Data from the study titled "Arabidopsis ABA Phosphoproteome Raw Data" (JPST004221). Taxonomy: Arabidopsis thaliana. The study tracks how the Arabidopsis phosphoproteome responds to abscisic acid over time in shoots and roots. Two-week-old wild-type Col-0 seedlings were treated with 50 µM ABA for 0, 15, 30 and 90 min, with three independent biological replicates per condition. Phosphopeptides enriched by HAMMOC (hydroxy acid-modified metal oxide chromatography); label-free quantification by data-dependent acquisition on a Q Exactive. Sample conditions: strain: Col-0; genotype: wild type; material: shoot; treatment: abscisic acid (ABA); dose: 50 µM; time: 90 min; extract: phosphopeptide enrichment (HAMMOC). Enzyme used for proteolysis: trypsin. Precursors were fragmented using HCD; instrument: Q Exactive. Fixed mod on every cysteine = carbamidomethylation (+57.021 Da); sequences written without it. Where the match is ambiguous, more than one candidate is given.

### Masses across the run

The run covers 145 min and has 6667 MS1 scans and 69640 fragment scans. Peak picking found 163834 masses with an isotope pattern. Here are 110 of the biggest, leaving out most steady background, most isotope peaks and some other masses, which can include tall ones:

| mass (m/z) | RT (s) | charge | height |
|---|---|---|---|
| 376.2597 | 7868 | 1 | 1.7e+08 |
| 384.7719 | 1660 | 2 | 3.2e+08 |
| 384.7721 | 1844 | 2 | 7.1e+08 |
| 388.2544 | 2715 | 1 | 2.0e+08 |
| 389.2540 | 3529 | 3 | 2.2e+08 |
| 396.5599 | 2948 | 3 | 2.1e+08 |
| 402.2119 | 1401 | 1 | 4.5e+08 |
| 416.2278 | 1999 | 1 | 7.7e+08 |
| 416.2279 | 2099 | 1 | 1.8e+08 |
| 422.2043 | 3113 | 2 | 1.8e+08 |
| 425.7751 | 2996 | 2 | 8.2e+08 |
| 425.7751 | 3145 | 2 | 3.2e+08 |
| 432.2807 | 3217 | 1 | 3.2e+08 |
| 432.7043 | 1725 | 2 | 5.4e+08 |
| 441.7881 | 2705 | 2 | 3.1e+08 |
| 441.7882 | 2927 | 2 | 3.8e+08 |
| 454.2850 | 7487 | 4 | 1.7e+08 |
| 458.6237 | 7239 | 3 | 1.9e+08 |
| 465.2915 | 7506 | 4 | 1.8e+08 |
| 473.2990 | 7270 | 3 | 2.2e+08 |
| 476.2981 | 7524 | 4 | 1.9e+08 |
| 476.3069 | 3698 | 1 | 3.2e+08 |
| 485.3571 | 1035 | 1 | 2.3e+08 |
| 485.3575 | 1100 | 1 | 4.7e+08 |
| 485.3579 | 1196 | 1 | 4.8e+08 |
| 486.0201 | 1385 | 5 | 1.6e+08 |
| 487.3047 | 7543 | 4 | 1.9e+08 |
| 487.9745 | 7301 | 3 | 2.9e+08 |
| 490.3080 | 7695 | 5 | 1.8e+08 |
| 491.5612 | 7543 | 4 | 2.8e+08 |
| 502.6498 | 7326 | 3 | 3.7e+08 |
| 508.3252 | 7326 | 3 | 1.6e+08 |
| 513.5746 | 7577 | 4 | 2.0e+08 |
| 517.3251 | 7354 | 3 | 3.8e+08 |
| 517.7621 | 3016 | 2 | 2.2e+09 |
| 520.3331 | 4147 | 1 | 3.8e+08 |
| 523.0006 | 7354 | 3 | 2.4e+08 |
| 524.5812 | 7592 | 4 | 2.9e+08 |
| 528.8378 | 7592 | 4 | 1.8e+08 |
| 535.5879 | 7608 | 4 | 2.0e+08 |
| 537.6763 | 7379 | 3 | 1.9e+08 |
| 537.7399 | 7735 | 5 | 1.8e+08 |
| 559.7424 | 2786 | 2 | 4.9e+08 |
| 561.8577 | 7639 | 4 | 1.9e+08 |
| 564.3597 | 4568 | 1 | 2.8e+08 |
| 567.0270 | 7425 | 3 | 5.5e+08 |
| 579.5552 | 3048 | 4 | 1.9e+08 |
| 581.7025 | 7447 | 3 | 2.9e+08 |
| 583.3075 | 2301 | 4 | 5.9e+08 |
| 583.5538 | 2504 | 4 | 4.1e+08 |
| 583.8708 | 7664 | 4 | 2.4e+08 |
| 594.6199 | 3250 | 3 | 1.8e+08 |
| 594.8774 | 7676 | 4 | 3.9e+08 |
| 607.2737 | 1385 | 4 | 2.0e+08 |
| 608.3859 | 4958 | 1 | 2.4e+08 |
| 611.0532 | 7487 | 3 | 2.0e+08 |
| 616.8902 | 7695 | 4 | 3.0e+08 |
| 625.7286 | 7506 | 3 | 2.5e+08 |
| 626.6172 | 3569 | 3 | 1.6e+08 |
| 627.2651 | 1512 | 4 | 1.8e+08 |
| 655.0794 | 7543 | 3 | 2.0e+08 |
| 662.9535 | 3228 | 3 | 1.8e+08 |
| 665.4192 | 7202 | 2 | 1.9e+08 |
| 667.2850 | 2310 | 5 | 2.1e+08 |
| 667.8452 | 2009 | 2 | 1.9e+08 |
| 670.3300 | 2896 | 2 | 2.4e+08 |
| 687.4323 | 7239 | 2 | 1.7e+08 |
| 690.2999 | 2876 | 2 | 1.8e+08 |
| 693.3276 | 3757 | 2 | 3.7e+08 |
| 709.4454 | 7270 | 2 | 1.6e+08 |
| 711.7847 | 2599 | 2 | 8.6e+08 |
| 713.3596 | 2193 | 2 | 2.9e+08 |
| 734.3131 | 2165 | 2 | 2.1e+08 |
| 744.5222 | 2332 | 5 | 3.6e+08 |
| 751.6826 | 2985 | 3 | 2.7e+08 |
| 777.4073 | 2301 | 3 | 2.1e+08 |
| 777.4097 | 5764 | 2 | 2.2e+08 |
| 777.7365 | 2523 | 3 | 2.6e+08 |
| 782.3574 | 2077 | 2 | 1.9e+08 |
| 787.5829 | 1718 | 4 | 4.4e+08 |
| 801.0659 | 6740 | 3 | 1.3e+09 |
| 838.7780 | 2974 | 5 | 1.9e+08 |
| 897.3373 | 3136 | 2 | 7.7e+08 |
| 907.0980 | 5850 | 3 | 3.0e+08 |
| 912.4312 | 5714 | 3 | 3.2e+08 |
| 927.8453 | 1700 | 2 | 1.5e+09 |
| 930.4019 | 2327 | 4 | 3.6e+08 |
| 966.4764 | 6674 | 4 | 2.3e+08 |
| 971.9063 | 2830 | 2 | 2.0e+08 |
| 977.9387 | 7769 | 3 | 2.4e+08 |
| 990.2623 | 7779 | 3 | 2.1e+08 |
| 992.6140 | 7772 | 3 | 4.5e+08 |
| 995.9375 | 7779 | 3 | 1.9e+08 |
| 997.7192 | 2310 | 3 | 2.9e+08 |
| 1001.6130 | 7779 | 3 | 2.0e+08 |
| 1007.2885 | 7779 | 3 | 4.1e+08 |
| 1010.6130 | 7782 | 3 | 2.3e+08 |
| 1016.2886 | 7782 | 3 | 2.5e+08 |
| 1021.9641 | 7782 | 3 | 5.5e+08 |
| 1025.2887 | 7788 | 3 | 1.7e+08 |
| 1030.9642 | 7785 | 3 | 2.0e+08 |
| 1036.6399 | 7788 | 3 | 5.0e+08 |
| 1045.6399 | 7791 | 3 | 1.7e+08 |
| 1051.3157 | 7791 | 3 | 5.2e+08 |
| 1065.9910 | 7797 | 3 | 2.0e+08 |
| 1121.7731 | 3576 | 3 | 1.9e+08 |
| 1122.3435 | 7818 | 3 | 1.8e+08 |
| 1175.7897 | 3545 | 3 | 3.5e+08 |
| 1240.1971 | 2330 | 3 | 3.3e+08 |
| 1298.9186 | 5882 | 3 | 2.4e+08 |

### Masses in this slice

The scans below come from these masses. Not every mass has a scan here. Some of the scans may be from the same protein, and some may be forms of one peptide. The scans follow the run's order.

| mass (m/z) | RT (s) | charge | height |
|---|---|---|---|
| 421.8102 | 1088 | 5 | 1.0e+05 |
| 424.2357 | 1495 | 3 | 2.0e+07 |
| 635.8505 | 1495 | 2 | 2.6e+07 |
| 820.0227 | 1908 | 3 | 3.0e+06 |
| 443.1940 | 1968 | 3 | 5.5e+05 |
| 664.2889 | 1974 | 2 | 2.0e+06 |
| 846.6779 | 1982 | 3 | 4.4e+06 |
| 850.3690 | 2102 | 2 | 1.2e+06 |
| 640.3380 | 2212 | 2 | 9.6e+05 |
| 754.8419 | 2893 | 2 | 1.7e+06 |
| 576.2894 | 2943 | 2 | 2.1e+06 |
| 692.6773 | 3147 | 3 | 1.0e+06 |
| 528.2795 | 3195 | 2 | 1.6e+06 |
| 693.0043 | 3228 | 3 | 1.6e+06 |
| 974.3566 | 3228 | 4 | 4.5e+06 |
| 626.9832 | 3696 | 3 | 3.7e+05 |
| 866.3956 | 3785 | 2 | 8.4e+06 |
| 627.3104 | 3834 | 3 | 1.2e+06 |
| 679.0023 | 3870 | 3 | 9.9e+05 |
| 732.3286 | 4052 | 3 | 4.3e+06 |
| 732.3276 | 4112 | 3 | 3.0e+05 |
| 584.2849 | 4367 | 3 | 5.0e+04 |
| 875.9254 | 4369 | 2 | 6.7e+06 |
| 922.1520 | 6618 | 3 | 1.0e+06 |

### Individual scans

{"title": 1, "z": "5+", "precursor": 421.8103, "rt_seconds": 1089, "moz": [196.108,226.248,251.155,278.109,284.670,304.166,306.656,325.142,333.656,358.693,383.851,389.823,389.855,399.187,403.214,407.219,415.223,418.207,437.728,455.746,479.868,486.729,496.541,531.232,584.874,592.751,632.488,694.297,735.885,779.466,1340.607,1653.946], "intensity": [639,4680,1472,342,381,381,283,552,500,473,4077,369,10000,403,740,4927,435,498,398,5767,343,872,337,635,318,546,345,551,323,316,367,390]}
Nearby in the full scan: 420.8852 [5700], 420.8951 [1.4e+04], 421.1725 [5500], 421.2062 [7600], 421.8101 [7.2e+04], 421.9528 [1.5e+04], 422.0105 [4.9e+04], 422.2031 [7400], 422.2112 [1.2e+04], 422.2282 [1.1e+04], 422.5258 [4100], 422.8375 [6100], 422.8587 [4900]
Top hit: no peptide assigned

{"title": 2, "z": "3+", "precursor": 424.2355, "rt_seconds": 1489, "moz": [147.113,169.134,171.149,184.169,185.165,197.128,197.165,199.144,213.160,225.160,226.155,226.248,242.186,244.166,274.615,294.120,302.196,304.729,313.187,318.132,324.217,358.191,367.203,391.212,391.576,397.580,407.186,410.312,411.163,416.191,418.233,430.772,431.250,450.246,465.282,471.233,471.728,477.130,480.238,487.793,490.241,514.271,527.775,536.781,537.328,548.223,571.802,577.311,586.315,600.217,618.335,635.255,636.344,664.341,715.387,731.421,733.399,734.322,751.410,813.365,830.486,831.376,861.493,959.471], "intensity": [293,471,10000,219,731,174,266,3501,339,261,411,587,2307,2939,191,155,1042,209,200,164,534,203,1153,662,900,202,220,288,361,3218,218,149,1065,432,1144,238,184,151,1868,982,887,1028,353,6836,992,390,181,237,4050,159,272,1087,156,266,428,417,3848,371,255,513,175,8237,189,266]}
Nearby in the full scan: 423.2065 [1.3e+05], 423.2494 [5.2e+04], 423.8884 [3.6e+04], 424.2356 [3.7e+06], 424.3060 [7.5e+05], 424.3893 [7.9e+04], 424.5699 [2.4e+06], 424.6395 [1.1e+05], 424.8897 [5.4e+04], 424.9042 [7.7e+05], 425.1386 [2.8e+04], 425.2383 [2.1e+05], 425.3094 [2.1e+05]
Top hit: VVLKPVSHS(ph)PK
Confidence: 0.99
From: Protein CLMP1 (CLMP1, O48802)
Peaks accounted for: 147.11 y(1); 169.13 internal PV-CO; 171.15 a(2); 185.17 internal VL-CO; 197.13 internal PV; 199.14 b(2); 213.16 internal VL; 226.16 y(2)-H2O; 242.19 internal LK; 244.17 y(2); 274.62 y(4)^2+; 313.19 y(3)-H3PO4; 318.13 y(5)^2+; 358.19 y(9)^3+; 367.20 y(7)-H3PO4^2+; 391.21 y(10)^3+; 391.58 precursor-H3PO4^3+; 407.19 y(7)-H2O^2+; 411.16 y(3); 416.19 y(7)^2+; 418.23 precursor-H2O^3+; 430.77 b(8)^2+; 431.25 y(8)-H3PO4^2+; 450.25 y(4)-H3PO4; 465.28 b(9)-H3PO4^2+; 471.23 y(8)-H2O^2+; 471.73 y(8)-NH3^2+; 480.24 y(8)^2+; 487.79 y(9)-H3PO4^2+; 514.27 b(9)^2+; 527.78 y(9)-H2O^2+; 536.78 y(9)^2+; 537.33 y(10)-H3PO4^2+; 548.22 y(4); 577.31 y(10)-H2O^2+; 586.32 y(10)^2+; 635.26 y(5); 636.34 y(6)-H3PO4; 733.40 y(7)-H3PO4; 734.32 y(6); 813.37 y(7)-H2O; 831.38 y(7); 861.49 y(8)-H3PO4; 959.47 y(8)

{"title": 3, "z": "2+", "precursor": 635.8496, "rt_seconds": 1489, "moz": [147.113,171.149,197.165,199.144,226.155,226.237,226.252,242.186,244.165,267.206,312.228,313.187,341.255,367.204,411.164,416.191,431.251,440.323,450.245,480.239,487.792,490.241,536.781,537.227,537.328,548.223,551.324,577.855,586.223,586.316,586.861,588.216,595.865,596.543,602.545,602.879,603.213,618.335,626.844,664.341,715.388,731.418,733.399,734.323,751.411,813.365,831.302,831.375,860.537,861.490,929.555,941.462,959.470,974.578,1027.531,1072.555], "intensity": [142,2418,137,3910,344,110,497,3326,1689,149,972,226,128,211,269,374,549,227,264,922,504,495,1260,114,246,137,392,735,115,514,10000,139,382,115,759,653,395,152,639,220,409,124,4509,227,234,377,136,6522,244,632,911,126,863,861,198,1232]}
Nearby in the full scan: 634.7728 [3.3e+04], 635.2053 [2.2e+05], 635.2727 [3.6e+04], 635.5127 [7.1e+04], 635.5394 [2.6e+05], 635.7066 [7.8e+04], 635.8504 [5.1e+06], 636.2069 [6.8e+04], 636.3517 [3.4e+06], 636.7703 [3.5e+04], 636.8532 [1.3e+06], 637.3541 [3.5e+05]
The same neutral mass as scan 2, in a different charge state and at about the same time. Shared peaks include that scan's y(4), y(6), y(7), y(7)^2+, y(8), y(8)^2+, y(9)^2+ and y(10)^2+.
Top hit: VVLKPVSHS(ph)PK
Confidence: 0.99
From: Protein CLMP1 (CLMP1, O48802)
Peaks accounted for: 147.11 y(1); 171.15 a(2); 199.14 b(2); 226.16 y(2)-H2O; 242.19 internal LK; 244.17 y(2); 312.23 b(3); 313.19 y(3)-H3PO4; 341.26 internal VLK; 367.20 y(7)-H3PO4^2+; 411.16 y(3); 416.19 y(7)^2+; 431.25 y(8)-H3PO4^2+; 440.32 b(4); 450.25 y(4)-H3PO4; 480.24 y(8)^2+; 487.79 y(9)-H3PO4^2+; 536.78 y(9)^2+; 537.33 y(10)-H3PO4^2+; 548.22 y(4); 586.32 y(10)^2+; 586.86 precursor-H3PO4^2+; 588.22 internal PVSHS(ph); 626.84 precursor-H2O^2+; 733.40 y(7)-H3PO4; 734.32 y(6); 813.37 y(7)-H2O; 831.38 y(7); 860.54 b(8); 861.49 y(8)-H3PO4; 929.56 b(9)-H3PO4; 941.46 y(8)-H2O; 959.47 y(8); 974.58 y(9)-H3PO4; 1027.53 b(9); 1072.56 y(9)

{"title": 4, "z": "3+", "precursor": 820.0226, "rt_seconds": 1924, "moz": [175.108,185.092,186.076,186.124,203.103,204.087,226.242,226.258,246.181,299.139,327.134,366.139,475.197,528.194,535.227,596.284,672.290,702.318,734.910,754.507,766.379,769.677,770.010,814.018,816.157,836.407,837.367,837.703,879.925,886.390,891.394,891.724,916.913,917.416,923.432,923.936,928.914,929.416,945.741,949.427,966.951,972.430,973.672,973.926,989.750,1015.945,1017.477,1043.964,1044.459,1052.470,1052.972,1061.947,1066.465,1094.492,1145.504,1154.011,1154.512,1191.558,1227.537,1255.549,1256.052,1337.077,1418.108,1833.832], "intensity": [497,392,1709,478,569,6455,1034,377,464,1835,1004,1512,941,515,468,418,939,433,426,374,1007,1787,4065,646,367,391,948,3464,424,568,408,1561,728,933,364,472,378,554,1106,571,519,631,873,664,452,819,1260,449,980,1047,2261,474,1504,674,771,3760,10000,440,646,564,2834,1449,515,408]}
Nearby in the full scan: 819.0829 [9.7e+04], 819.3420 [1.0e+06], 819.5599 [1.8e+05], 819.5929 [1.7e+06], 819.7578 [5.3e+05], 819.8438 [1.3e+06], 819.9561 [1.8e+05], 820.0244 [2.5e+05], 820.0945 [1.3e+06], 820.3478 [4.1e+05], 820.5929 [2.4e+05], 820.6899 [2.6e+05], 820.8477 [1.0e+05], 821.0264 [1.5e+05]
Top hit: YYTSSSAS(ph)PSRPSSSSASAASPSR
Confidence: 0.85
Could also be: other (confidence 0.15)
From: Formin-like protein 7 (FH7, Q9XIE0)
Peaks accounted for: 299.14 a(2); 327.13 b(2); 596.28 y(13)^2+; 766.38 y(16)^2+; 814.02 precursor-H2O^3+; 836.41 y(18)-H3PO4^2+; 879.93 y(19)-H3PO4^2+; 923.43 y(20)-H3PO4^2+; 923.94 y(20)-H3PO4^2+ M+1; 928.91 y(19)^2+; 929.42 y(19)^2+ M+1; 966.95 y(21)-H3PO4^2+; 972.43 y(20)^2+; 1015.95 y(21)^2+; 1017.48 y(22)-H3PO4^2+; 1066.47 y(22)^2+; 1191.56 y(13)

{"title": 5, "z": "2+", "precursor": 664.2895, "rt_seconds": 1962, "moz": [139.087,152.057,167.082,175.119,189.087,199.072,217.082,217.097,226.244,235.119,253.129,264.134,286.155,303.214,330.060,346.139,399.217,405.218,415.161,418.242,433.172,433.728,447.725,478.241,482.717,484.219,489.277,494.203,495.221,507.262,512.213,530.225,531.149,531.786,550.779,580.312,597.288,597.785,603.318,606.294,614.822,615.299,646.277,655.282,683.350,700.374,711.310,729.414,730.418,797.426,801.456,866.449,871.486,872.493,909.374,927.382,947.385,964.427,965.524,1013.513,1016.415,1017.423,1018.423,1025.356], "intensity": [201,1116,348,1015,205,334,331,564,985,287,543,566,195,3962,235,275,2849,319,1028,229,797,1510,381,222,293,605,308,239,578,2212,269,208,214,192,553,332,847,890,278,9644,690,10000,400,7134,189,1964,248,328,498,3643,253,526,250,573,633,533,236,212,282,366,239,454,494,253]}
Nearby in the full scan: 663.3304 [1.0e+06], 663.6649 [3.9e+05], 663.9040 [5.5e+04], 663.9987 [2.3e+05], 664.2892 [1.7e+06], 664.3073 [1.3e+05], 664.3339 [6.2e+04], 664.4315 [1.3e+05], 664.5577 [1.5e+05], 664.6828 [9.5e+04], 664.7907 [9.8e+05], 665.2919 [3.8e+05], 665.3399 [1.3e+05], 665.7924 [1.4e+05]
Top hit: ESFS(ph)PPNADKR
Confidence: 0.99
From: RING-type domain-containing protein (AXX17_At3g29050, A0A178VJF6)
Peaks accounted for: 175.12 y(1); 189.09 a(2); 199.07 b(2)-H2O; 217.08 b(2); 303.21 y(2); 346.14 b(3)-H2O; 399.22 y(7)^2+; 418.24 y(3); 433.17 b(4)-H3PO4; 433.73 y(8)-H3PO4^2+; 482.72 y(8)^2+; 489.28 y(4); 495.22 internal PPNAD; 507.26 y(9)-H3PO4^2+; 530.23 b(5)-H3PO4; 531.15 b(4); 550.78 y(10)-H3PO4^2+; 603.32 y(5); 615.30 precursor-H3PO4^2+; 655.28 precursor-H2O^2+; 683.35 y(6)-NH3; 700.37 y(6); 797.43 y(7); 866.45 y(8)-H3PO4; 927.38 b(9)-H3PO4; 964.43 y(8); 1013.51 y(9)-H3PO4; 1025.36 b(9)

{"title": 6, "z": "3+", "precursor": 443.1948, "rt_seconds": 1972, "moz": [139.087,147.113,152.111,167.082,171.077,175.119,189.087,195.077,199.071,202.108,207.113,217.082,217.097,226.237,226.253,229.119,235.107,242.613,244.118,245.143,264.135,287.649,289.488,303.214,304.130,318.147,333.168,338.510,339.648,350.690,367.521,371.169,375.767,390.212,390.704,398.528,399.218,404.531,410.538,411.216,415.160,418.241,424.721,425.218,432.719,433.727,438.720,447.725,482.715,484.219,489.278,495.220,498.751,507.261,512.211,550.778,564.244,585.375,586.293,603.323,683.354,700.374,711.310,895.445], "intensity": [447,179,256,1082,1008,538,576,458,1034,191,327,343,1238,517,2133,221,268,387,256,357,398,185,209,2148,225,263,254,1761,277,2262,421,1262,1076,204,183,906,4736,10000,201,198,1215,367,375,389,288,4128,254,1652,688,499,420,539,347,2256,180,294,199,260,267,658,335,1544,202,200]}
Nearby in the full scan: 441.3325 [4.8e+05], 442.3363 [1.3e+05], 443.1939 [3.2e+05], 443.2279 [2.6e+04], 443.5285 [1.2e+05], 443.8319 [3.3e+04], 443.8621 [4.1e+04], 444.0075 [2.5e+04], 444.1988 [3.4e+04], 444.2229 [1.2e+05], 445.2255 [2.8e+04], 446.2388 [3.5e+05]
Same neutral mass as scan 5, in a different charge state and at about the same time. The peaks in common include that scan's y(1), y(2), y(3), y(4), y(5), y(6), y(7)^2+ and y(8)^2+.
Top hit: ESFS(ph)PPNADKR
Confidence: 0.99
From: RING-type domain-containing protein (AXX17_At3g29050, A0A178VJF6)
Peaks accounted for: 152.11 y(2)^2+; 175.12 y(1); 189.09 a(2); 199.07 b(2)-H2O; 207.11 internal SF-CO; 217.08 b(2); 217.10 internal SF-H2O; 235.11 internal SF; 245.14 y(4)^2+; 303.21 y(2); 350.69 y(6)^2+; 371.17 y(9)^3+; 390.21 y(7)-H2O^2+; 390.70 y(7)-NH3^2+; 399.22 y(7)^2+; 410.54 precursor-H3PO4^3+; 418.24 y(3); 433.73 y(8)-H3PO4^2+; 482.72 y(8)^2+; 489.28 y(4); 495.22 internal PPNAD; 507.26 y(9)-H3PO4^2+; 550.78 y(10)-H3PO4^2+; 586.29 y(5)-NH3; 603.32 y(5); 683.35 y(6)-NH3; 700.37 y(6)

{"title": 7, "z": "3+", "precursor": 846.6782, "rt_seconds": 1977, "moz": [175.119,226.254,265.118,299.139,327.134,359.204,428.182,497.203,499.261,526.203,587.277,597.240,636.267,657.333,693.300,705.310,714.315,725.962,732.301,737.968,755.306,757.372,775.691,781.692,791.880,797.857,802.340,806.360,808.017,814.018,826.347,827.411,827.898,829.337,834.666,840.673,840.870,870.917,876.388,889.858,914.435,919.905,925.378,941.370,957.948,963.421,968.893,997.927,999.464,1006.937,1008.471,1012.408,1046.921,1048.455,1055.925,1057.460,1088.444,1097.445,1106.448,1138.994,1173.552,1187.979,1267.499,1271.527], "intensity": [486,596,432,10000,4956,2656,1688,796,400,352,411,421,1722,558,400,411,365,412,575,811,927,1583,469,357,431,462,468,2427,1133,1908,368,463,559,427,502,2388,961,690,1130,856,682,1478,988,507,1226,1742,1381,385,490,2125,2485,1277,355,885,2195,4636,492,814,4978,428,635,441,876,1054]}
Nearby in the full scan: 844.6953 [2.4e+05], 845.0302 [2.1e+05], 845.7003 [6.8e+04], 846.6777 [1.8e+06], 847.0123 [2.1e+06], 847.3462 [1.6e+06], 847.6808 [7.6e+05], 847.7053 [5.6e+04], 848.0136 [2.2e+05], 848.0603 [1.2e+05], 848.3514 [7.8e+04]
Against scan 4, this peptide measures about 79.97 Da heavier. Shared peaks include that scan's b(2). Moved by the same mass, divided by the ion's charge: scan 4's y(13) to 1271.53, y(13)^2+ to 636.27, y(16)^2+ to 806.36, y(19)^2+ to 968.89, y(20)^2+ to 1012.41.
Top hit: YYTSSSAS(ph)PSRPSSSSASAAS(ph)PSR
Confidence: 0.98
From: Formin-like protein 7 (FH7, Q9XIE0)
Peaks accounted for: 175.12 y(1); 265.12 internal YT; 299.14 a(2); 327.13 b(2); 359.20 y(3); 428.18 b(3); 497.20 b(4)-H2O; 499.26 y(5)-H3PO4; 526.20 y(4); 587.28 y(13)-H3PO4^2+; 597.24 y(5); 636.27 y(13)^2+; 657.33 y(7)-H3PO4; 705.31 y(14)-H2O^2+; 714.32 y(14)^2+; 737.97 y(22)^3+; 755.31 y(7); 757.37 y(16)-H3PO4^2+; 806.36 y(16)^2+; 814.02 precursor-H3PO4^3+; 826.35 y(8); 829.34 b(8)-H3PO4; 840.67 precursor-H2O^3+; 840.87 y(17)-H3PO4^2+; 876.39 y(18)-H3PO4^2+; 889.86 y(17)^2+; 919.91 y(19)-H3PO4^2+; 925.38 y(18)^2+; 963.42 y(20)-H3PO4^2+; 968.89 y(19)^2+; 1006.94 y(21)-H3PO4^2+; 1012.41 y(20)^2+; 1046.92 y(21)-H2O^2+; 1055.93 y(21)^2+; 1057.46 y(22)-H3PO4^2+; 1097.45 y(22)-H2O^2+; 1106.45 y(22)^2+; 1138.99 y(23)-H3PO4^2+; 1173.55 y(13)-H3PO4; 1187.98 y(23)^2+; 1267.50 b(11); 1271.53 y(13)

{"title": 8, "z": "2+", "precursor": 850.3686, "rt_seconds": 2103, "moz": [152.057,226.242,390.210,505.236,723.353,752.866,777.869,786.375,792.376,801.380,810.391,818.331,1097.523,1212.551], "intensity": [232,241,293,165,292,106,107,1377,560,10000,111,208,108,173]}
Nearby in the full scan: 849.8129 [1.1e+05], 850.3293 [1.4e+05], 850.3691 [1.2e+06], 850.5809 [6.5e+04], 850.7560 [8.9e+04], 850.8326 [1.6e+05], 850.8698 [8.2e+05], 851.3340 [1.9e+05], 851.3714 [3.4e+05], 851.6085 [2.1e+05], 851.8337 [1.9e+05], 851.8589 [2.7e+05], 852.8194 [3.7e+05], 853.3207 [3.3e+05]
Top hit: SS(ph)LRENIAEDDTNR
Confidence: 0.35
Could also be: S(ph)SLRENIAEDDTNR (confidence 0.25); other (confidence 0.40)
The site of the modification is ambiguous.
From: Filament-like plant protein 7 (Q9LT80), if the peptide is right
Fragments explained for the leading candidate: 390.21 y(3); 505.24 y(4); 723.35 y(12)^2+; 801.38 precursor-H3PO4^2+; 1097.52 b(10)-H3PO4; 1212.55 b(11)-H3PO4

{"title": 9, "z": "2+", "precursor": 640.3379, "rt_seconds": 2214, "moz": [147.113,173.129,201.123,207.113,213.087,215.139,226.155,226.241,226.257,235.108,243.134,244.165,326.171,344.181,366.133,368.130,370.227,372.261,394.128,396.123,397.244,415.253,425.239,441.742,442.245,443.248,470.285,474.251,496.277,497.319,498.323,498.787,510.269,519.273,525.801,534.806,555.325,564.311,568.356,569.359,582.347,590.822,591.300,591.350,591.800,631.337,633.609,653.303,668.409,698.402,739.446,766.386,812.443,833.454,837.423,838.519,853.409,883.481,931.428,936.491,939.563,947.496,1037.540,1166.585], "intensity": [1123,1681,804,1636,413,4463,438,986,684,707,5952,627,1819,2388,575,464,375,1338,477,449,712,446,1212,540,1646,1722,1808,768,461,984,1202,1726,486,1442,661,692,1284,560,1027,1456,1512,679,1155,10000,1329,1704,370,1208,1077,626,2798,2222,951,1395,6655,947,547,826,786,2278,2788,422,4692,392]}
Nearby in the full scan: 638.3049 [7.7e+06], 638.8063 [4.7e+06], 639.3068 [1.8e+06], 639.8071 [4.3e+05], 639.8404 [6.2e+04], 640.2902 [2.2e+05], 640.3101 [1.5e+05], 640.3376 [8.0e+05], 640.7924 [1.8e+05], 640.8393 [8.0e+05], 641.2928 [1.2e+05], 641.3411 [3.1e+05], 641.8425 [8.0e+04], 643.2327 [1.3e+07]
Top hit: LETVALNS(ph)PKK
Confidence: 0.98
From: Filament-like plant protein 7 (Q9LT80)
Peaks accounted for: 147.11 y(1); 173.13 internal TV-CO; 201.12 internal TV; 215.14 a(2); 226.16 internal PK; 243.13 b(2); 326.17 b(3)-H2O; 344.18 b(3); 370.23 y(7)-H3PO4^2+; 372.26 y(3); 415.25 a(4); 425.24 b(4)-H2O; 443.25 b(4); 470.29 y(9)-H3PO4^2+; 496.28 b(5)-H2O; 510.27 y(9)-H2O^2+; 519.27 y(9)^2+; 534.81 y(10)-H3PO4^2+; 555.33 y(5)-H3PO4; 591.35 precursor-H3PO4^2+; 631.34 precursor-H2O^2+; 653.30 y(5); 668.41 y(6)-H3PO4; 739.45 y(7)-H3PO4; 766.39 y(6); 837.42 y(7); 838.52 y(8)-H3PO4; 936.49 y(8); 939.56 y(9)-H3PO4; 1037.54 y(9); 1166.59 y(10)

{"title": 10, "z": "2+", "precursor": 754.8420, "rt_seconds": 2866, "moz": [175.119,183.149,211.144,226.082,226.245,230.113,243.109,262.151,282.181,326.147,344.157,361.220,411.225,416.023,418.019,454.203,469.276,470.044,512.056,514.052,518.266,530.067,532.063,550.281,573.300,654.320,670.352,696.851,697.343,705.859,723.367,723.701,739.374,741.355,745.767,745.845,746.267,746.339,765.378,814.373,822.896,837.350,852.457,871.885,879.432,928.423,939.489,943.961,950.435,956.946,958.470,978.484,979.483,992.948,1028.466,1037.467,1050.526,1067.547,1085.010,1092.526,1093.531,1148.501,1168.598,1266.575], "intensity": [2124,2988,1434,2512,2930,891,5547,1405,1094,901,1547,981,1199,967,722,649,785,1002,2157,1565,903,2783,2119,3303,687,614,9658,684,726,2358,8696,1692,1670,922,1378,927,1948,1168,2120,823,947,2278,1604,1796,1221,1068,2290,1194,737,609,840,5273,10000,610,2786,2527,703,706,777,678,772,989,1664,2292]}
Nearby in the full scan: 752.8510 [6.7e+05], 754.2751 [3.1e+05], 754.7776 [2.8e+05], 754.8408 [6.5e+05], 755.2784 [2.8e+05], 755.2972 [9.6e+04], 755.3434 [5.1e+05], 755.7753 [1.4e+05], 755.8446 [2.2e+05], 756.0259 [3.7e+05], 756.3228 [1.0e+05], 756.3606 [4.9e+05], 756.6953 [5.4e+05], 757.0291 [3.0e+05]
Top hit: NQTQSLS(ph)PPDVSR
Confidence: 0.99
From: RING-type domain-containing protein (AXX17_At3g29050, A0A178VJF6)
Peaks accounted for: 175.12 y(1); 226.08 b(2)-NH3; 243.11 b(2); 262.15 y(2); 326.15 b(3)-H2O; 344.16 b(3); 361.22 y(3); 454.20 b(4)-H2O; 573.30 y(5); 654.32 b(6)-H2O; 670.35 y(6); 705.86 precursor-H3PO4^2+; 739.37 y(7)-H3PO4; 741.36 b(7)-H3PO4; 837.35 y(7); 852.46 y(8)-H3PO4; 939.49 y(9)-H3PO4; 950.44 y(8); 1037.47 y(9); 1067.55 y(10)-H3PO4; 1148.50 y(10)-NH3; 1168.60 y(11)-H3PO4; 1266.58 y(11)

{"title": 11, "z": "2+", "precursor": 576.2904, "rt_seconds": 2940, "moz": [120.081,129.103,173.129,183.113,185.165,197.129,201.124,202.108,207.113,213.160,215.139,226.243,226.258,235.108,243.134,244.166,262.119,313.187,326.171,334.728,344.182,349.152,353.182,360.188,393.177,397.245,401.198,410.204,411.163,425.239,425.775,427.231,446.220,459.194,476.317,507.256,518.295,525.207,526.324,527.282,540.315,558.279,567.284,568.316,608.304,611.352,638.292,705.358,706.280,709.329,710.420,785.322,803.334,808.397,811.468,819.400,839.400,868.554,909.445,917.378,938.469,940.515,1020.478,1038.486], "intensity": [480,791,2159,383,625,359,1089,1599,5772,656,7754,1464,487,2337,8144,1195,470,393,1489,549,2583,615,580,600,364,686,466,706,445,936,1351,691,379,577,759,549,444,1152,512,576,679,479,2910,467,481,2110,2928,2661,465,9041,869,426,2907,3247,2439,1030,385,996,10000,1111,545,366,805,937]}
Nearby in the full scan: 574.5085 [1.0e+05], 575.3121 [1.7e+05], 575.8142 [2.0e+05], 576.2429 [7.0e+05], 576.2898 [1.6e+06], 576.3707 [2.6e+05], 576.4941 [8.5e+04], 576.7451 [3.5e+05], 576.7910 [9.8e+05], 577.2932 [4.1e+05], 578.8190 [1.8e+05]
Relative to scan 9, the neutral mass is about 128.10 Da lighter. Recurring here: scan 9's b(2) and b(3). Shifted by that mass: scan 9's y(3) to 244.17 (y(2) here), y(5) to 525.21 (y(4) here), y(6) to 638.29 (y(5) here), y(7) to 709.33 (y(6) here), y(8) to 808.40 (y(7) here).
Top hit: LETVALNS(ph)PK
Confidence: 0.99
From: Filament-like plant protein 7 (Q9LT80)
Peaks accounted for: 129.10 y(1)-H2O; 173.13 internal TV-CO; 183.11 internal TV-H2O; 201.12 internal TV; 215.14 a(2); 243.13 b(2); 244.17 y(2); 313.19 y(3)-H3PO4; 326.17 b(3)-H2O; 344.18 b(3); 411.16 y(3); 425.24 b(4)-H2O; 427.23 y(4)-H3PO4; 446.22 y(8)-H2O^2+; 525.21 y(4); 540.32 y(5)-H3PO4; 567.28 precursor-H2O^2+; 611.35 y(6)-H3PO4; 638.29 y(5); 709.33 y(6); 710.42 y(7)-H3PO4; 808.40 y(7); 811.47 y(8)-H3PO4; 909.45 y(8); 940.52 y(9)-H3PO4; 1020.48 y(9)-H2O; 1038.49 y(9)

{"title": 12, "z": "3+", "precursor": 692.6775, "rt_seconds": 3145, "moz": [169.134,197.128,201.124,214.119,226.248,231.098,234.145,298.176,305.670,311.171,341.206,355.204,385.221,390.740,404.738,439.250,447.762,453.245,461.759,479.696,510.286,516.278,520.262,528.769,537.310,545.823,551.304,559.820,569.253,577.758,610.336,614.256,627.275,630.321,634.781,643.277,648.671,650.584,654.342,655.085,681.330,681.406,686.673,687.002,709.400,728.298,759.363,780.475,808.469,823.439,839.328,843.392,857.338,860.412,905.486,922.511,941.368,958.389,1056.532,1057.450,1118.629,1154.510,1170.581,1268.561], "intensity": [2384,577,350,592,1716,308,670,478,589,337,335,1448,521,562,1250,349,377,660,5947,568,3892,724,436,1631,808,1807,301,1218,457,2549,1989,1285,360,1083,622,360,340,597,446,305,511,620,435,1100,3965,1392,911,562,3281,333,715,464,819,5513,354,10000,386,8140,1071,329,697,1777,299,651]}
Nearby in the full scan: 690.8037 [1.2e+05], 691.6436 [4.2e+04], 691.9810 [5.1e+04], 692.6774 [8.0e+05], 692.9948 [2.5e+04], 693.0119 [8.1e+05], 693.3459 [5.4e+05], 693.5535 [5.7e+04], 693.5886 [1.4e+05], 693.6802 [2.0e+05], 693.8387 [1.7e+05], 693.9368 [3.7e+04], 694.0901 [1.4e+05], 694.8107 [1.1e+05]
Top hit: VERPQVVNPVTENGGS(ph)VSK
Confidence: 0.85
Could also be: VERPQVVNPVTENGGSVS(ph)K (confidence 0.10)
The site of the modification is ambiguous.
From: Protein CLMP1 (CLMP1, O48802)
Fragments explained for the leading candidate: 169.13 internal PV-CO; 197.13 internal PV; 201.12 a(2); 214.12 internal VN; 231.10 internal TE; 234.15 y(2); 298.18 internal PVT; 305.67 b(5)^2+; 311.17 internal VNP; 355.20 b(6)^2+; 385.22 b(3); 404.74 b(7)^2+; 453.25 b(8)-NH3^2+; 461.76 b(8)^2+; 479.70 y(9)^2+; 510.29 b(9)^2+; 516.28 y(6)-H3PO4; 528.77 y(11)-H3PO4^2+; 551.30 b(10)-NH3^2+; 559.82 b(10)^2+; 577.76 y(11)^2+; 610.34 b(5); 614.26 y(6); 630.32 y(7)-H3PO4; 634.78 y(12)^2+; 681.41 a(6); 686.67 precursor-H2O^3+; 687.00 precursor-NH3^3+; 709.40 b(6); 728.30 y(7); 759.36 y(8)-H3PO4; 780.48 a(7); 808.47 b(7); 839.33 y(8)-H2O; 857.34 y(8); 860.41 y(9)-H3PO4; 905.49 b(8)-NH3; 922.51 b(8); 941.37 y(9)-NH3; 958.39 y(9); 1056.53 y(11)-H3PO4; 1057.45 y(10); 1118.63 b(10); 1154.51 y(11); 1170.58 y(12)-H3PO4; 1268.56 y(12)

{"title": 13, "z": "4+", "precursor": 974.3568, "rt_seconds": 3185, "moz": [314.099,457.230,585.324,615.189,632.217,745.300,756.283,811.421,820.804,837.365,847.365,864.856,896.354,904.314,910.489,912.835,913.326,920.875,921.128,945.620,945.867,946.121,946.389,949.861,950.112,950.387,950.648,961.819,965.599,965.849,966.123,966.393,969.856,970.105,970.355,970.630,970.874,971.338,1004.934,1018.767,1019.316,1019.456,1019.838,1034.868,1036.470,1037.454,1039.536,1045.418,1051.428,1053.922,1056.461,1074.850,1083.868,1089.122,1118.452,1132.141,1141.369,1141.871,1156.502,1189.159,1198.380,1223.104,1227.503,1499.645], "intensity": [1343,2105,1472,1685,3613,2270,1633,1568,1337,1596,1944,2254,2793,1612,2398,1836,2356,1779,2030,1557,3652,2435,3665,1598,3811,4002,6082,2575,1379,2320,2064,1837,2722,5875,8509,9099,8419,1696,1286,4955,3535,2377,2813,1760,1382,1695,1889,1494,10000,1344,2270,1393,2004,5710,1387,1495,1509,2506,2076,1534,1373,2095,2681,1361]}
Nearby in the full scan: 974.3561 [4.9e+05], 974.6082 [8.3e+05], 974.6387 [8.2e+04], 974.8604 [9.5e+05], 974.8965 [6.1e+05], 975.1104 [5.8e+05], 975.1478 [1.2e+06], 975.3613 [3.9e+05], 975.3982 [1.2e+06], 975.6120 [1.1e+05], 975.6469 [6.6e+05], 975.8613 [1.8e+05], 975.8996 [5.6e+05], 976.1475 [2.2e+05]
Top hit: none found

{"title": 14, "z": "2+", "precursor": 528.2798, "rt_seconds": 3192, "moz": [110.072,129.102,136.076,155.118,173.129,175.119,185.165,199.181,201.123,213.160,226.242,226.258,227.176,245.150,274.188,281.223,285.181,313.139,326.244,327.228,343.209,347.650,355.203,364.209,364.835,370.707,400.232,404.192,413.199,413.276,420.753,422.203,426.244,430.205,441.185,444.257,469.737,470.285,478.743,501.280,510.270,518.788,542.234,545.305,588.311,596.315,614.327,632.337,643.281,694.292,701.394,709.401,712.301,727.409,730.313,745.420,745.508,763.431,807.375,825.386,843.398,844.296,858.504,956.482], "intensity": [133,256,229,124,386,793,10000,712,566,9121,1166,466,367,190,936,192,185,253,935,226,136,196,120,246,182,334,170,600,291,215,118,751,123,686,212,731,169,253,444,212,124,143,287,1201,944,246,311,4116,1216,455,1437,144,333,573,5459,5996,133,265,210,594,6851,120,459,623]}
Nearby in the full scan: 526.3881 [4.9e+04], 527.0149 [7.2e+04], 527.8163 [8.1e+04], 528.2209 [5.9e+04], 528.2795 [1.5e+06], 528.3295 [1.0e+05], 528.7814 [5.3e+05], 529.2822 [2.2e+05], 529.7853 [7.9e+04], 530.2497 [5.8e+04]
Top hit: VLLSTTS(ph)VR
Confidence: 0.98
From: RING-type domain-containing protein (AXX17_At3g29050, A0A178VJF6)
Peaks accounted for: 173.13 internal LS-CO; 175.12 y(1); 185.17 a(2); 199.18 internal LL-CO; 201.12 internal LS; 213.16 b(2); 227.18 internal LL; 274.19 y(2); 313.14 y(5)-H2O^2+; 326.24 b(3); 343.21 y(3)-H3PO4; 413.20 y(7)-H2O^2+; 413.28 b(4); 422.20 y(7)^2+; 441.19 y(3); 444.26 y(4)-H3PO4; 469.74 y(8)-H2O^2+; 478.74 y(8)^2+; 542.23 y(4); 545.31 y(5)-H3PO4; 632.34 y(6)-H3PO4; 643.28 y(5); 712.30 y(6)-H2O; 730.31 y(6); 745.42 y(7)-H3PO4; 825.39 y(7)-H2O; 843.40 y(7); 858.50 y(8)-H3PO4; 956.48 y(8)

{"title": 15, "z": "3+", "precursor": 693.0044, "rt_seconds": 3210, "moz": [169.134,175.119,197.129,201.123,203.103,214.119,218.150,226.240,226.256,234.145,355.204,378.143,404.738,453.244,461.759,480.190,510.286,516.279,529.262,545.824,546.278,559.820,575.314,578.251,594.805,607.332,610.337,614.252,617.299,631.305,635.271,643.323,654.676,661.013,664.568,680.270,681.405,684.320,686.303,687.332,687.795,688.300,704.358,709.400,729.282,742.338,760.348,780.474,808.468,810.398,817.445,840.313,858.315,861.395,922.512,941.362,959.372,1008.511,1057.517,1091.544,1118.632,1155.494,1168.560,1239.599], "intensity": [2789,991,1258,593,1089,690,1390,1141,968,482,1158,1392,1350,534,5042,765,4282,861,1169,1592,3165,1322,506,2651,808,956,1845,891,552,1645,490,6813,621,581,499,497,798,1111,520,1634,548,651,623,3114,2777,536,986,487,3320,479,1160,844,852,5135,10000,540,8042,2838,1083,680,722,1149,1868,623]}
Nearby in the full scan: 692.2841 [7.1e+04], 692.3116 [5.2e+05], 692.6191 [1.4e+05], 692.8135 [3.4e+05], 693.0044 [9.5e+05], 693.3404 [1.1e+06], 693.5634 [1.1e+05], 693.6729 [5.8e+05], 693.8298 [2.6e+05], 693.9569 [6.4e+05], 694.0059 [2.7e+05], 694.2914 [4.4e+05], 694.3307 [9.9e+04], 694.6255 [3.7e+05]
Compared with scan 12, this peptide measures about 0.98 Da heavier. The peaks in common include scan 12's b(7)^2+, b(8), b(8)^2+, b(9)^2+, b(10), b(10)^2+, y(2) and y(6). Moved by the same mass, divided by the ion's charge: scan 12's y(7) to 729.28, y(9) to 959.37, y(9)^2+ to 480.19, y(11) to 1155.49, y(11)^2+ to 578.25.
Top hit: VERPQVVNPVTEN(deam)GGS(ph)VSK
Confidence: 0.80
Could also be: other (confidence 0.20)
From: Protein CLMP1 (CLMP1, O48802), if the peptide is right
Peaks accounted for: 169.13 internal PV-CO; 197.13 internal PV; 201.12 a(2); 214.12 internal VN; 234.15 y(2); 355.20 b(6)^2+; 404.74 b(7)^2+; 453.24 b(8)-NH3^2+; 461.76 b(8)^2+; 480.19 y(9)^2+; 510.29 b(9)^2+; 516.28 y(6)-H3PO4; 529.26 y(11)-H3PO4^2+; 559.82 b(10)^2+; 578.25 y(11)^2+; 610.34 b(5); 614.25 y(6); 631.31 y(7)-H3PO4; 635.27 y(12)^2+; 681.41 a(6); 687.33 precursor-NH3^3+; 709.40 b(6); 729.28 y(7); 760.35 y(8)-H3PO4; 780.47 a(7); 808.47 b(7); 840.31 y(8)-H2O; 861.40 y(9)-H3PO4; 922.51 b(8); 941.36 y(9)-H2O; 959.37 y(9); 1057.52 y(11)-H3PO4; 1118.63 b(10); 1155.49 y(11)

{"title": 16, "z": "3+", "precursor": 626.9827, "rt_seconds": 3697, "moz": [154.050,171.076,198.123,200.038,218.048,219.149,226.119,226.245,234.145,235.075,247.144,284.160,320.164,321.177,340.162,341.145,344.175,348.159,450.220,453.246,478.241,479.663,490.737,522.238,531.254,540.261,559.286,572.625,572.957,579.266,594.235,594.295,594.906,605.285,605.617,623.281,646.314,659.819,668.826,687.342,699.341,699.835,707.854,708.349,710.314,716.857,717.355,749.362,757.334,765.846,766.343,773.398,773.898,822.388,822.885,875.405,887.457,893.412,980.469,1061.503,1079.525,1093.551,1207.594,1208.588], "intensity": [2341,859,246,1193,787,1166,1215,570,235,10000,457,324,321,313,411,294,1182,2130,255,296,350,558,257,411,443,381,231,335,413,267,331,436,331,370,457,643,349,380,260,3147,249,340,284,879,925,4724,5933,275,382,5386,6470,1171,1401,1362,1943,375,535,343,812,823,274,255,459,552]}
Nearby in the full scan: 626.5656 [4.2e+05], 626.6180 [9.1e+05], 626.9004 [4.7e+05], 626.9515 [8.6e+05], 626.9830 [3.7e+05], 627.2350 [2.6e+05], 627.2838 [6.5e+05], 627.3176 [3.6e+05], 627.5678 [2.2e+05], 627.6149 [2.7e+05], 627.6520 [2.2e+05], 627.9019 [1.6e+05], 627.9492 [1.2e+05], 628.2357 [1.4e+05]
Top hit: KGVTS(ph)PVGSVSLPNASNGK
Confidence: 0.70
Could also be: KGVT(ph)SPVGSVSLPNASNGK (confidence 0.20)
The site of the modification is ambiguous.
From: Protein CLMP1 (CLMP1, O48802)
Fragments explained for the leading candidate: 344.18 y(7)^2+; 531.25 b(11)-H2O^2+; 540.26 b(11)^2+; 687.34 y(7); 749.36 b(7); 875.41 b(9)-H2O; 887.46 y(9); 893.41 b(9); 1061.50 b(11)-H2O; 1079.53 b(11)

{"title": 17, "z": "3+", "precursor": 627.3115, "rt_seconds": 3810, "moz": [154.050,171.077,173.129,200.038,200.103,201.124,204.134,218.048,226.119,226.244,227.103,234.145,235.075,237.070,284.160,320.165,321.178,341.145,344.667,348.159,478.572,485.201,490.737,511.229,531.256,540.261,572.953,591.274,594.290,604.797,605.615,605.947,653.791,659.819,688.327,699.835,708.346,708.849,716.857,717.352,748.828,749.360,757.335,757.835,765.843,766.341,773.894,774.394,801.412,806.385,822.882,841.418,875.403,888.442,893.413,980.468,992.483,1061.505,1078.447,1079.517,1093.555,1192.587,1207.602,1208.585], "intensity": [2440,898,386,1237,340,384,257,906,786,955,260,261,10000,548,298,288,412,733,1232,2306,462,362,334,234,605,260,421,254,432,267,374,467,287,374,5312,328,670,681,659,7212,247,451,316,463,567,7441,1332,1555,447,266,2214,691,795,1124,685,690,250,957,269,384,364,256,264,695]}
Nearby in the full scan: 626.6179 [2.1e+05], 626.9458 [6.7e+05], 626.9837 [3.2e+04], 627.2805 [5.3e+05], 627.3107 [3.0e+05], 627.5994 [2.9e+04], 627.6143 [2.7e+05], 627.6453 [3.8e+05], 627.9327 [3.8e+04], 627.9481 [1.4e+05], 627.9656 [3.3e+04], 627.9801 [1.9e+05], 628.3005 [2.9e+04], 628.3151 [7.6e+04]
Top hit: KGVT(ph)SPVGSVSLPNASN(deam)GK
Confidence: 0.30
Could also be: KGVT(ph)SPVGSVSLPN(deam)ASNGK (confidence 0.10); other (confidence 0.60)
From: Protein CLMP1 (CLMP1, O48802), if the peptide is right
Fragments explained for the leading candidate: 204.13 y(2); 284.16 internal SPV; 344.67 y(7)^2+; 485.20 internal PNASN(deam); 531.26 b(11)-H2O^2+; 540.26 b(11)^2+; 591.27 y(6); 688.33 y(7); 749.36 b(7); 801.41 y(8); 806.39 b(8); 875.40 b(9)-H2O; 888.44 y(9); 893.41 b(9); 992.48 b(10); 1061.51 b(11)-H2O; 1079.52 b(11)

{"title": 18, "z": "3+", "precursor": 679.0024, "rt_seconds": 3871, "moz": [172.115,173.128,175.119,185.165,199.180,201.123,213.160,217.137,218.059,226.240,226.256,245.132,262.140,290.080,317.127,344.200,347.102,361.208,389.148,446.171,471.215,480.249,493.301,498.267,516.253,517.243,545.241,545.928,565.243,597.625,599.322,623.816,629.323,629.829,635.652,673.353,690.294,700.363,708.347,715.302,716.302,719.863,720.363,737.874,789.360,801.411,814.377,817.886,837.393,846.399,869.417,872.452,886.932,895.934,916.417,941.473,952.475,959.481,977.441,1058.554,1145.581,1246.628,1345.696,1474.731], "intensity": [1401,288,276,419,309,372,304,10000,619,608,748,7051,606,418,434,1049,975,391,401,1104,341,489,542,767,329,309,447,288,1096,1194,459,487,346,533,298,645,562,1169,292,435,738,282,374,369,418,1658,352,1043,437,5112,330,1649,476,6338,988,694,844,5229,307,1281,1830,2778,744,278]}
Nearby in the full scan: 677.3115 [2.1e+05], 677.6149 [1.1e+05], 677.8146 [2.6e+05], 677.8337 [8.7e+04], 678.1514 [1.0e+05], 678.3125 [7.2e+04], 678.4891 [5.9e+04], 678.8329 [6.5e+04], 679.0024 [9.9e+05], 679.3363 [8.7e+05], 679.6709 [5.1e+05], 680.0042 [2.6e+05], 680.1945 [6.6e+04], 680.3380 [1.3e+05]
Top hit: MLVGCEVTSVSATTTHVDK
Confidence: 0.99
From: NAD(P)-binding Rossmann-fold superfamily protein (At3g20790, A0A384L043)
Peaks accounted for: 173.13 internal VT-CO; 185.17 internal LV-CO; 201.12 internal VT; 213.16 internal LV; 217.14 a(2); 218.06 internal GC; 245.13 b(2); 262.14 y(2); 290.08 internal CE; 317.13 internal VGC; 344.20 b(3); 347.10 internal GCE; 361.21 y(3); 389.15 internal CEV; 446.17 internal VGCE; 480.25 y(9)^2+; 498.27 y(4); 597.63 y(17)^3+; 623.82 y(12)^2+; 673.35 y(13)^2+; 690.29 b(6); 700.36 y(6); 737.87 y(14)^2+; 789.36 b(7); 801.41 y(7); 817.89 y(15)^2+; 837.39 y(16)-H2O^2+; 846.40 y(16)^2+; 872.45 y(8); 886.93 y(17)-H2O^2+; 895.93 y(17)^2+; 941.47 y(9)-H2O; 952.48 y(18)^2+; 959.48 y(9); 977.44 b(9); 1058.55 y(10); 1145.58 y(11); 1246.63 y(12); 1345.70 y(13); 1474.73 y(14)

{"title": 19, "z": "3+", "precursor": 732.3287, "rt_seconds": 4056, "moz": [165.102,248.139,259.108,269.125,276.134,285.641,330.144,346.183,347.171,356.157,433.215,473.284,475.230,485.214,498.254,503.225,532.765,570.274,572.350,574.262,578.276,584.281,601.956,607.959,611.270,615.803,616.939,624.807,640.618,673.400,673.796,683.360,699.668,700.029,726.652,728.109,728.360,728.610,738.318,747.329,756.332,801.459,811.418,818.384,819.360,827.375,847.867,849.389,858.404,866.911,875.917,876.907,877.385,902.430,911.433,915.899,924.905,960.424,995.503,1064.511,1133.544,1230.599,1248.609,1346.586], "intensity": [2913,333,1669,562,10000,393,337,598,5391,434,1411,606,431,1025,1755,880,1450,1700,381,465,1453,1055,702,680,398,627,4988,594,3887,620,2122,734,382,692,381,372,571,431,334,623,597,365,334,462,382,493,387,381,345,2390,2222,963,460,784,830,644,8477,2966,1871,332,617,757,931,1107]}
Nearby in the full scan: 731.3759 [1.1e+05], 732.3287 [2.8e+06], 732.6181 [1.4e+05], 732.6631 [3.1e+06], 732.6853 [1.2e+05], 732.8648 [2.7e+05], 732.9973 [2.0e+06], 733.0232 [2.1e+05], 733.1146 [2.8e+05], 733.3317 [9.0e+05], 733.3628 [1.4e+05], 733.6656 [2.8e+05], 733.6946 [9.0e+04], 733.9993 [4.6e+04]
Top hit: FQAPGGGSFPSS(ph)PSQIHSGGGR
Confidence: 0.98
From: Formin-like protein 7 (FH7, Q9XIE0)
Peaks accounted for: 248.14 a(2); 259.11 b(2)-NH3; 269.13 internal PGGG; 276.13 b(2); 285.64 y(6)^2+; 330.14 b(3)-NH3; 346.18 y(4); 347.17 b(3); 356.16 internal PGGGS; 433.22 y(5); 498.25 y(10)^2+; 503.23 internal PGGGSF; 532.77 y(11)-H3PO4^2+; 570.27 y(6); 616.94 y(19)^3+; 624.81 y(13)-H3PO4^2+; 640.62 y(20)^3+; 673.80 y(13)^2+; 683.36 y(7); 699.67 precursor-H3PO4^3+; 726.65 precursor-NH3^3+; 738.32 y(14)-H2O^2+; 747.33 y(14)^2+; 811.42 y(8); 819.36 y(16)^2+; 847.87 y(17)^2+; 849.39 b(9); 875.92 y(19)-H3PO4^2+; 911.43 y(20)-H3PO4^2+; 915.90 y(19)-H2O^2+; 924.91 y(19)^2+; 960.42 y(20)^2+; 995.50 y(10); 1248.61 y(13)-H3PO4; 1346.59 y(13)

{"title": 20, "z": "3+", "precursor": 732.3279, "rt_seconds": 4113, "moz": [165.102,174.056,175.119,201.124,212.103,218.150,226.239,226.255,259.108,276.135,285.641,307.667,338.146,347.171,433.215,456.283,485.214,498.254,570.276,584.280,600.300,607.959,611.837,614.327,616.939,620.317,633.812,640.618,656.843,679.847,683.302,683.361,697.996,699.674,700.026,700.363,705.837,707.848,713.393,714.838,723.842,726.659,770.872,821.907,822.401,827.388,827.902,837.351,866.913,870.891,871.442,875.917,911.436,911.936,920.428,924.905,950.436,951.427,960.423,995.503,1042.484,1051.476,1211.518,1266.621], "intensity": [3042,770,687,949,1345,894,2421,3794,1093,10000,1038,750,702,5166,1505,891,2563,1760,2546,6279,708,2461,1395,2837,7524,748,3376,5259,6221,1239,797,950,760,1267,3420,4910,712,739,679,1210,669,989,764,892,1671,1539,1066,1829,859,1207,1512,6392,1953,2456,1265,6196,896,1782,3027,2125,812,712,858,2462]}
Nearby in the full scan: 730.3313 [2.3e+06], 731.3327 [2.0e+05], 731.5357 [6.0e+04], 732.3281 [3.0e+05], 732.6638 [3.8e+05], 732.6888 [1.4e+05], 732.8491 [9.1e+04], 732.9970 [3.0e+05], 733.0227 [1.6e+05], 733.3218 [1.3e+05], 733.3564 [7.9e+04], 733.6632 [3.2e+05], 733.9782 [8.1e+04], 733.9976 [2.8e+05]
Same precursor as scan 19. A modification may sit on another residue here, which would move the fragments between the two sites. The peaks in common include scan 19's y(6)^2+, y(7), y(10), y(10)^2+, y(19)^2+, y(19)^3+, y(20)^2+ and y(20)^3+.
Top hit: FQAPGGGS(ph)FPSSPSQIHSGGGR
Confidence: 0.90
From: Formin-like protein 7 (FH7, Q9XIE0)
Peaks accounted for: 175.12 y(1); 212.10 internal PGG; 259.11 b(2)-NH3; 276.14 b(2); 285.64 y(6)^2+; 347.17 b(3); 433.22 y(5); 498.25 y(10)^2+; 570.28 y(6); 616.94 y(19)^3+; 633.81 y(13)^2+; 640.62 y(20)^3+; 683.30 y(21)^3+; 683.36 y(7); 699.67 precursor-H3PO4^3+; 726.66 precursor-NH3^3+; 827.39 y(18)-H3PO4^2+; 875.92 y(19)-H3PO4^2+; 911.44 y(20)-H3PO4^2+; 911.94 y(20)-H3PO4^2+ M+1; 924.91 y(19)^2+; 951.43 y(20)-H2O^2+; 960.42 y(20)^2+; 995.50 y(10); 1266.62 y(13)

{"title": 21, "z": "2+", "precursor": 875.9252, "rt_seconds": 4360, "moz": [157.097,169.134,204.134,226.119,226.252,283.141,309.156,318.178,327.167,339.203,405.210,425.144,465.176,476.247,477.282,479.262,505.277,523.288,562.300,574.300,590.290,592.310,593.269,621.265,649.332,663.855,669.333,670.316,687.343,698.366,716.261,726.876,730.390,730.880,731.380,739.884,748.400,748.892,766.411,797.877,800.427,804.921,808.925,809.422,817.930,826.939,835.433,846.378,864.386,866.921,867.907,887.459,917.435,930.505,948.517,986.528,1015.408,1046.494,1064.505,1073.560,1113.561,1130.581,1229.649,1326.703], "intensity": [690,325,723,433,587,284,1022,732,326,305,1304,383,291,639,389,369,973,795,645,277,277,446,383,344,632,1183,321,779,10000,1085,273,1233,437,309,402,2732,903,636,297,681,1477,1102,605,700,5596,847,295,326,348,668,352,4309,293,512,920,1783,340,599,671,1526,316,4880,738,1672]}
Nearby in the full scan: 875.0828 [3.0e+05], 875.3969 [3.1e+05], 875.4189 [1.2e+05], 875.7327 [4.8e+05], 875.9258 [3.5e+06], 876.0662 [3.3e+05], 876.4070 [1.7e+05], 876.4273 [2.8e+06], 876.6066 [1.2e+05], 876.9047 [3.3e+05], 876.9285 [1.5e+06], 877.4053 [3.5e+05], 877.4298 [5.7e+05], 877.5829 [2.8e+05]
Top hit: GVTS(ph)PVGSVSLPNASNGK
Confidence: 0.98
From: Protein CLMP1 (CLMP1, O48802)
Peaks accounted for: 157.10 b(2); 204.13 y(2); 283.14 internal PNA; 318.18 y(3); 327.17 b(4)-H3PO4; 405.21 y(4); 425.14 b(4); 465.18 internal VTS(ph)P; 476.25 y(5); 523.29 b(6)-H3PO4; 590.29 y(6); 593.27 a(6); 621.27 b(6); 663.86 y(14)^2+; 669.33 y(7)-H2O; 670.32 y(7)-NH3; 687.34 y(7); 698.37 y(15)-H3PO4^2+; 748.89 y(16)-H3PO4^2+; 766.41 b(9)-H3PO4; 797.88 y(16)^2+; 800.43 y(8); 826.94 precursor-H3PO4^2+; 846.38 b(9)-H2O; 864.39 b(9); 866.92 precursor-H2O^2+; 887.46 y(9); 986.53 y(10); 1046.49 b(11)-H2O; 1064.51 b(11); 1073.56 y(11); 1113.56 y(12)-NH3; 1130.58 y(12); 1229.65 y(13); 1326.70 y(14)

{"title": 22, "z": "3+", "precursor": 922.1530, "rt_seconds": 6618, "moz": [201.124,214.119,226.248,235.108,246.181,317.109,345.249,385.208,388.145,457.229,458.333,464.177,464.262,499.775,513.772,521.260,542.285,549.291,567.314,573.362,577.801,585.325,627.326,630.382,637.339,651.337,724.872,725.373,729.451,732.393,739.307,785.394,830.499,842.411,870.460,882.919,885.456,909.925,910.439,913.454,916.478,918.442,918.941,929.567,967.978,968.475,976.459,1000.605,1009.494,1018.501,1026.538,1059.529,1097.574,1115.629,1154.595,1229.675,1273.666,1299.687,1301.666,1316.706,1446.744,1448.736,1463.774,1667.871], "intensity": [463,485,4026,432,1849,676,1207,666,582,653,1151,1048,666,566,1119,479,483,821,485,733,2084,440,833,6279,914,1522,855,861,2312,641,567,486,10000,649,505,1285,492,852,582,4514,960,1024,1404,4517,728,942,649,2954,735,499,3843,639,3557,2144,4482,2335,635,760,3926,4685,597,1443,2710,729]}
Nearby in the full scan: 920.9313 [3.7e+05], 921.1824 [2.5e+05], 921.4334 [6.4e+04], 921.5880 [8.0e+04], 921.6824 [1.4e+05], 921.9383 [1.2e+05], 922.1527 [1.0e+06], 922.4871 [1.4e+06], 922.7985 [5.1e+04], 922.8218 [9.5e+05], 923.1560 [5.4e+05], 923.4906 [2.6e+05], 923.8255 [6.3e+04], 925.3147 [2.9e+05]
Top hit: AAAIHYGTGAIAGFFSNDAVTVGDLVVK
Confidence: 0.99
From: Aspartic proteinase A1 (APA1, O65390)
Peaks accounted for: 201.12 internal VT; 214.12 b(3); 235.11 internal FS; 246.18 y(2); 317.11 internal SND; 345.25 y(3); 385.21 internal VGDL; 388.15 internal SNDA; 457.23 b(10)^2+; 458.33 y(4); 464.18 internal FSND; 464.26 b(5); 513.77 b(11)^2+; 549.29 b(12)^2+; 573.36 y(5); 577.80 b(13)^2+; 627.33 b(6); 630.38 y(6); 651.34 b(14)^2+; 724.87 b(15)^2+; 725.37 b(15)^2+ M+1; 729.45 y(7); 732.39 y(14)^2+; 785.39 b(8); 830.50 y(8); 842.41 b(9); 882.92 b(18)^2+; 885.46 a(10); 909.93 b(19)-NH3^2+; 913.45 b(10); 916.48 precursor-NH3^3+; 918.44 b(19)^2+; 918.94 b(19)^2+ M+1; 929.57 y(9); 967.98 b(20)^2+; 968.48 b(20)^2+ M+1; 1000.61 y(10); 1009.49 b(21)-H2O^2+; 1018.50 b(21)^2+; 1026.54 b(11); 1097.57 b(12); 1115.63 y(11); 1154.60 b(13); 1229.68 y(12); 1273.67 a(14); 1299.69 y(13)-NH3; 1301.67 b(14); 1316.71 y(13); 1446.74 y(14)-NH3; 1448.74 b(15); 1463.77 y(14); 1667.87 y(16)

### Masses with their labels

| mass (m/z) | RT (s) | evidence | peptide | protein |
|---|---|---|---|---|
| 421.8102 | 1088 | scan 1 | unknown | - |
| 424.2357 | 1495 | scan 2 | VVLKPVSHS(ph)PK | CLMP1 |
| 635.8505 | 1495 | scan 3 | VVLKPVSHS(ph)PK | CLMP1 |
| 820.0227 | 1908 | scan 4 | YYTSSSAS(ph)PSRPSSSSASAASPSR | FH7 |
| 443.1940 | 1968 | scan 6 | ESFS(ph)PPNADKR | RING-type domain-containing protein (A0A178VJF6) |
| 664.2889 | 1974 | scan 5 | ESFS(ph)PPNADKR | RING-type domain-containing protein (A0A178VJF6) |
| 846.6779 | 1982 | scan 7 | YYTSSSAS(ph)PSRPSSSSASAAS(ph)PSR | FH7 |
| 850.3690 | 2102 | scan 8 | SS(ph)LRENIAEDDTNR (only a guess) | Filament-like plant protein 7 (Q9LT80), if the peptide is right |
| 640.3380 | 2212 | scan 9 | LETVALNS(ph)PKK | Filament-like plant protein 7 (Q9LT80) |
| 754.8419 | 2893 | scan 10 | NQTQSLS(ph)PPDVSR | RING-type domain-containing protein (A0A178VJF6) |
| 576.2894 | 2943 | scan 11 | LETVALNS(ph)PK | Filament-like plant protein 7 (Q9LT80) |
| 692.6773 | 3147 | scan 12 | VERPQVVNPVTENGGS(ph)VSK (site uncertain) | CLMP1 |
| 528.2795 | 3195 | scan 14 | VLLSTTS(ph)VR | RING-type domain-containing protein (A0A178VJF6) |
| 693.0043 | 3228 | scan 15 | VERPQVVNPVTEN(deam)GGS(ph)VSK (uncertain) | CLMP1, if the peptide is right |
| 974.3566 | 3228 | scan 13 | unknown | - |
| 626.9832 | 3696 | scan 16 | KGVTS(ph)PVGSVSLPNASNGK (site uncertain) | CLMP1 |
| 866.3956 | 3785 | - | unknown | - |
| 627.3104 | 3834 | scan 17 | KGVT(ph)SPVGSVSLPNASN(deam)GK (only a guess) | CLMP1, if the peptide is right |
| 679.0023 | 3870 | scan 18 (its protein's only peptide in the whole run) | MLVGCEVTSVSATTTHVDK | NAD(P)-binding Rossmann-fold superfamily protein (A0A384L043) (rests on one peptide) |
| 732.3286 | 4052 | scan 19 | FQAPGGGSFPSS(ph)PSQIHSGGGR | FH7 |
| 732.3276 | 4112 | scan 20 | FQAPGGGS(ph)FPSSPSQIHSGGGR | FH7 |
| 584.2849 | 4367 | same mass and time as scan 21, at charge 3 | GVTS(ph)PVGSVSLPNASNGK | CLMP1 |
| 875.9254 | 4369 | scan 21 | GVTS(ph)PVGSVSLPNASNGK | CLMP1 |
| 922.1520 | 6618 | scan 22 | AAAIHYGTGAIAGFFSNDAVTVGDLVVK | APA1 |

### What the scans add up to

- Scans 2, 3, 12, 16 and 21: 4 peptides of Protein CLMP1 (CLMP1, O48802). These scans cover residues 212-249 and 255-265 of its 751 residues. Scans 15 and 17 may belong here too.
- Scans 4, 7, 19 and 20: 2 peptides of Formin-like protein 7 (FH7, Q9XIE0). These scans cover residues 173-196 and 220-241 of its 929 residues.
- Scans 5, 6, 10 and 14: 3 peptides of RING-type domain-containing protein (AXX17_At3g29050, A0A178VJF6). These scans cover residues 97-107, 426-438 and 762-770 of its 772 residues.
- Scans 9 and 11: 2 peptides of Filament-like plant protein 7 (Q9LT80). These scans cover residues 62-72 of its 714 residues. Scan 8 may belong here too.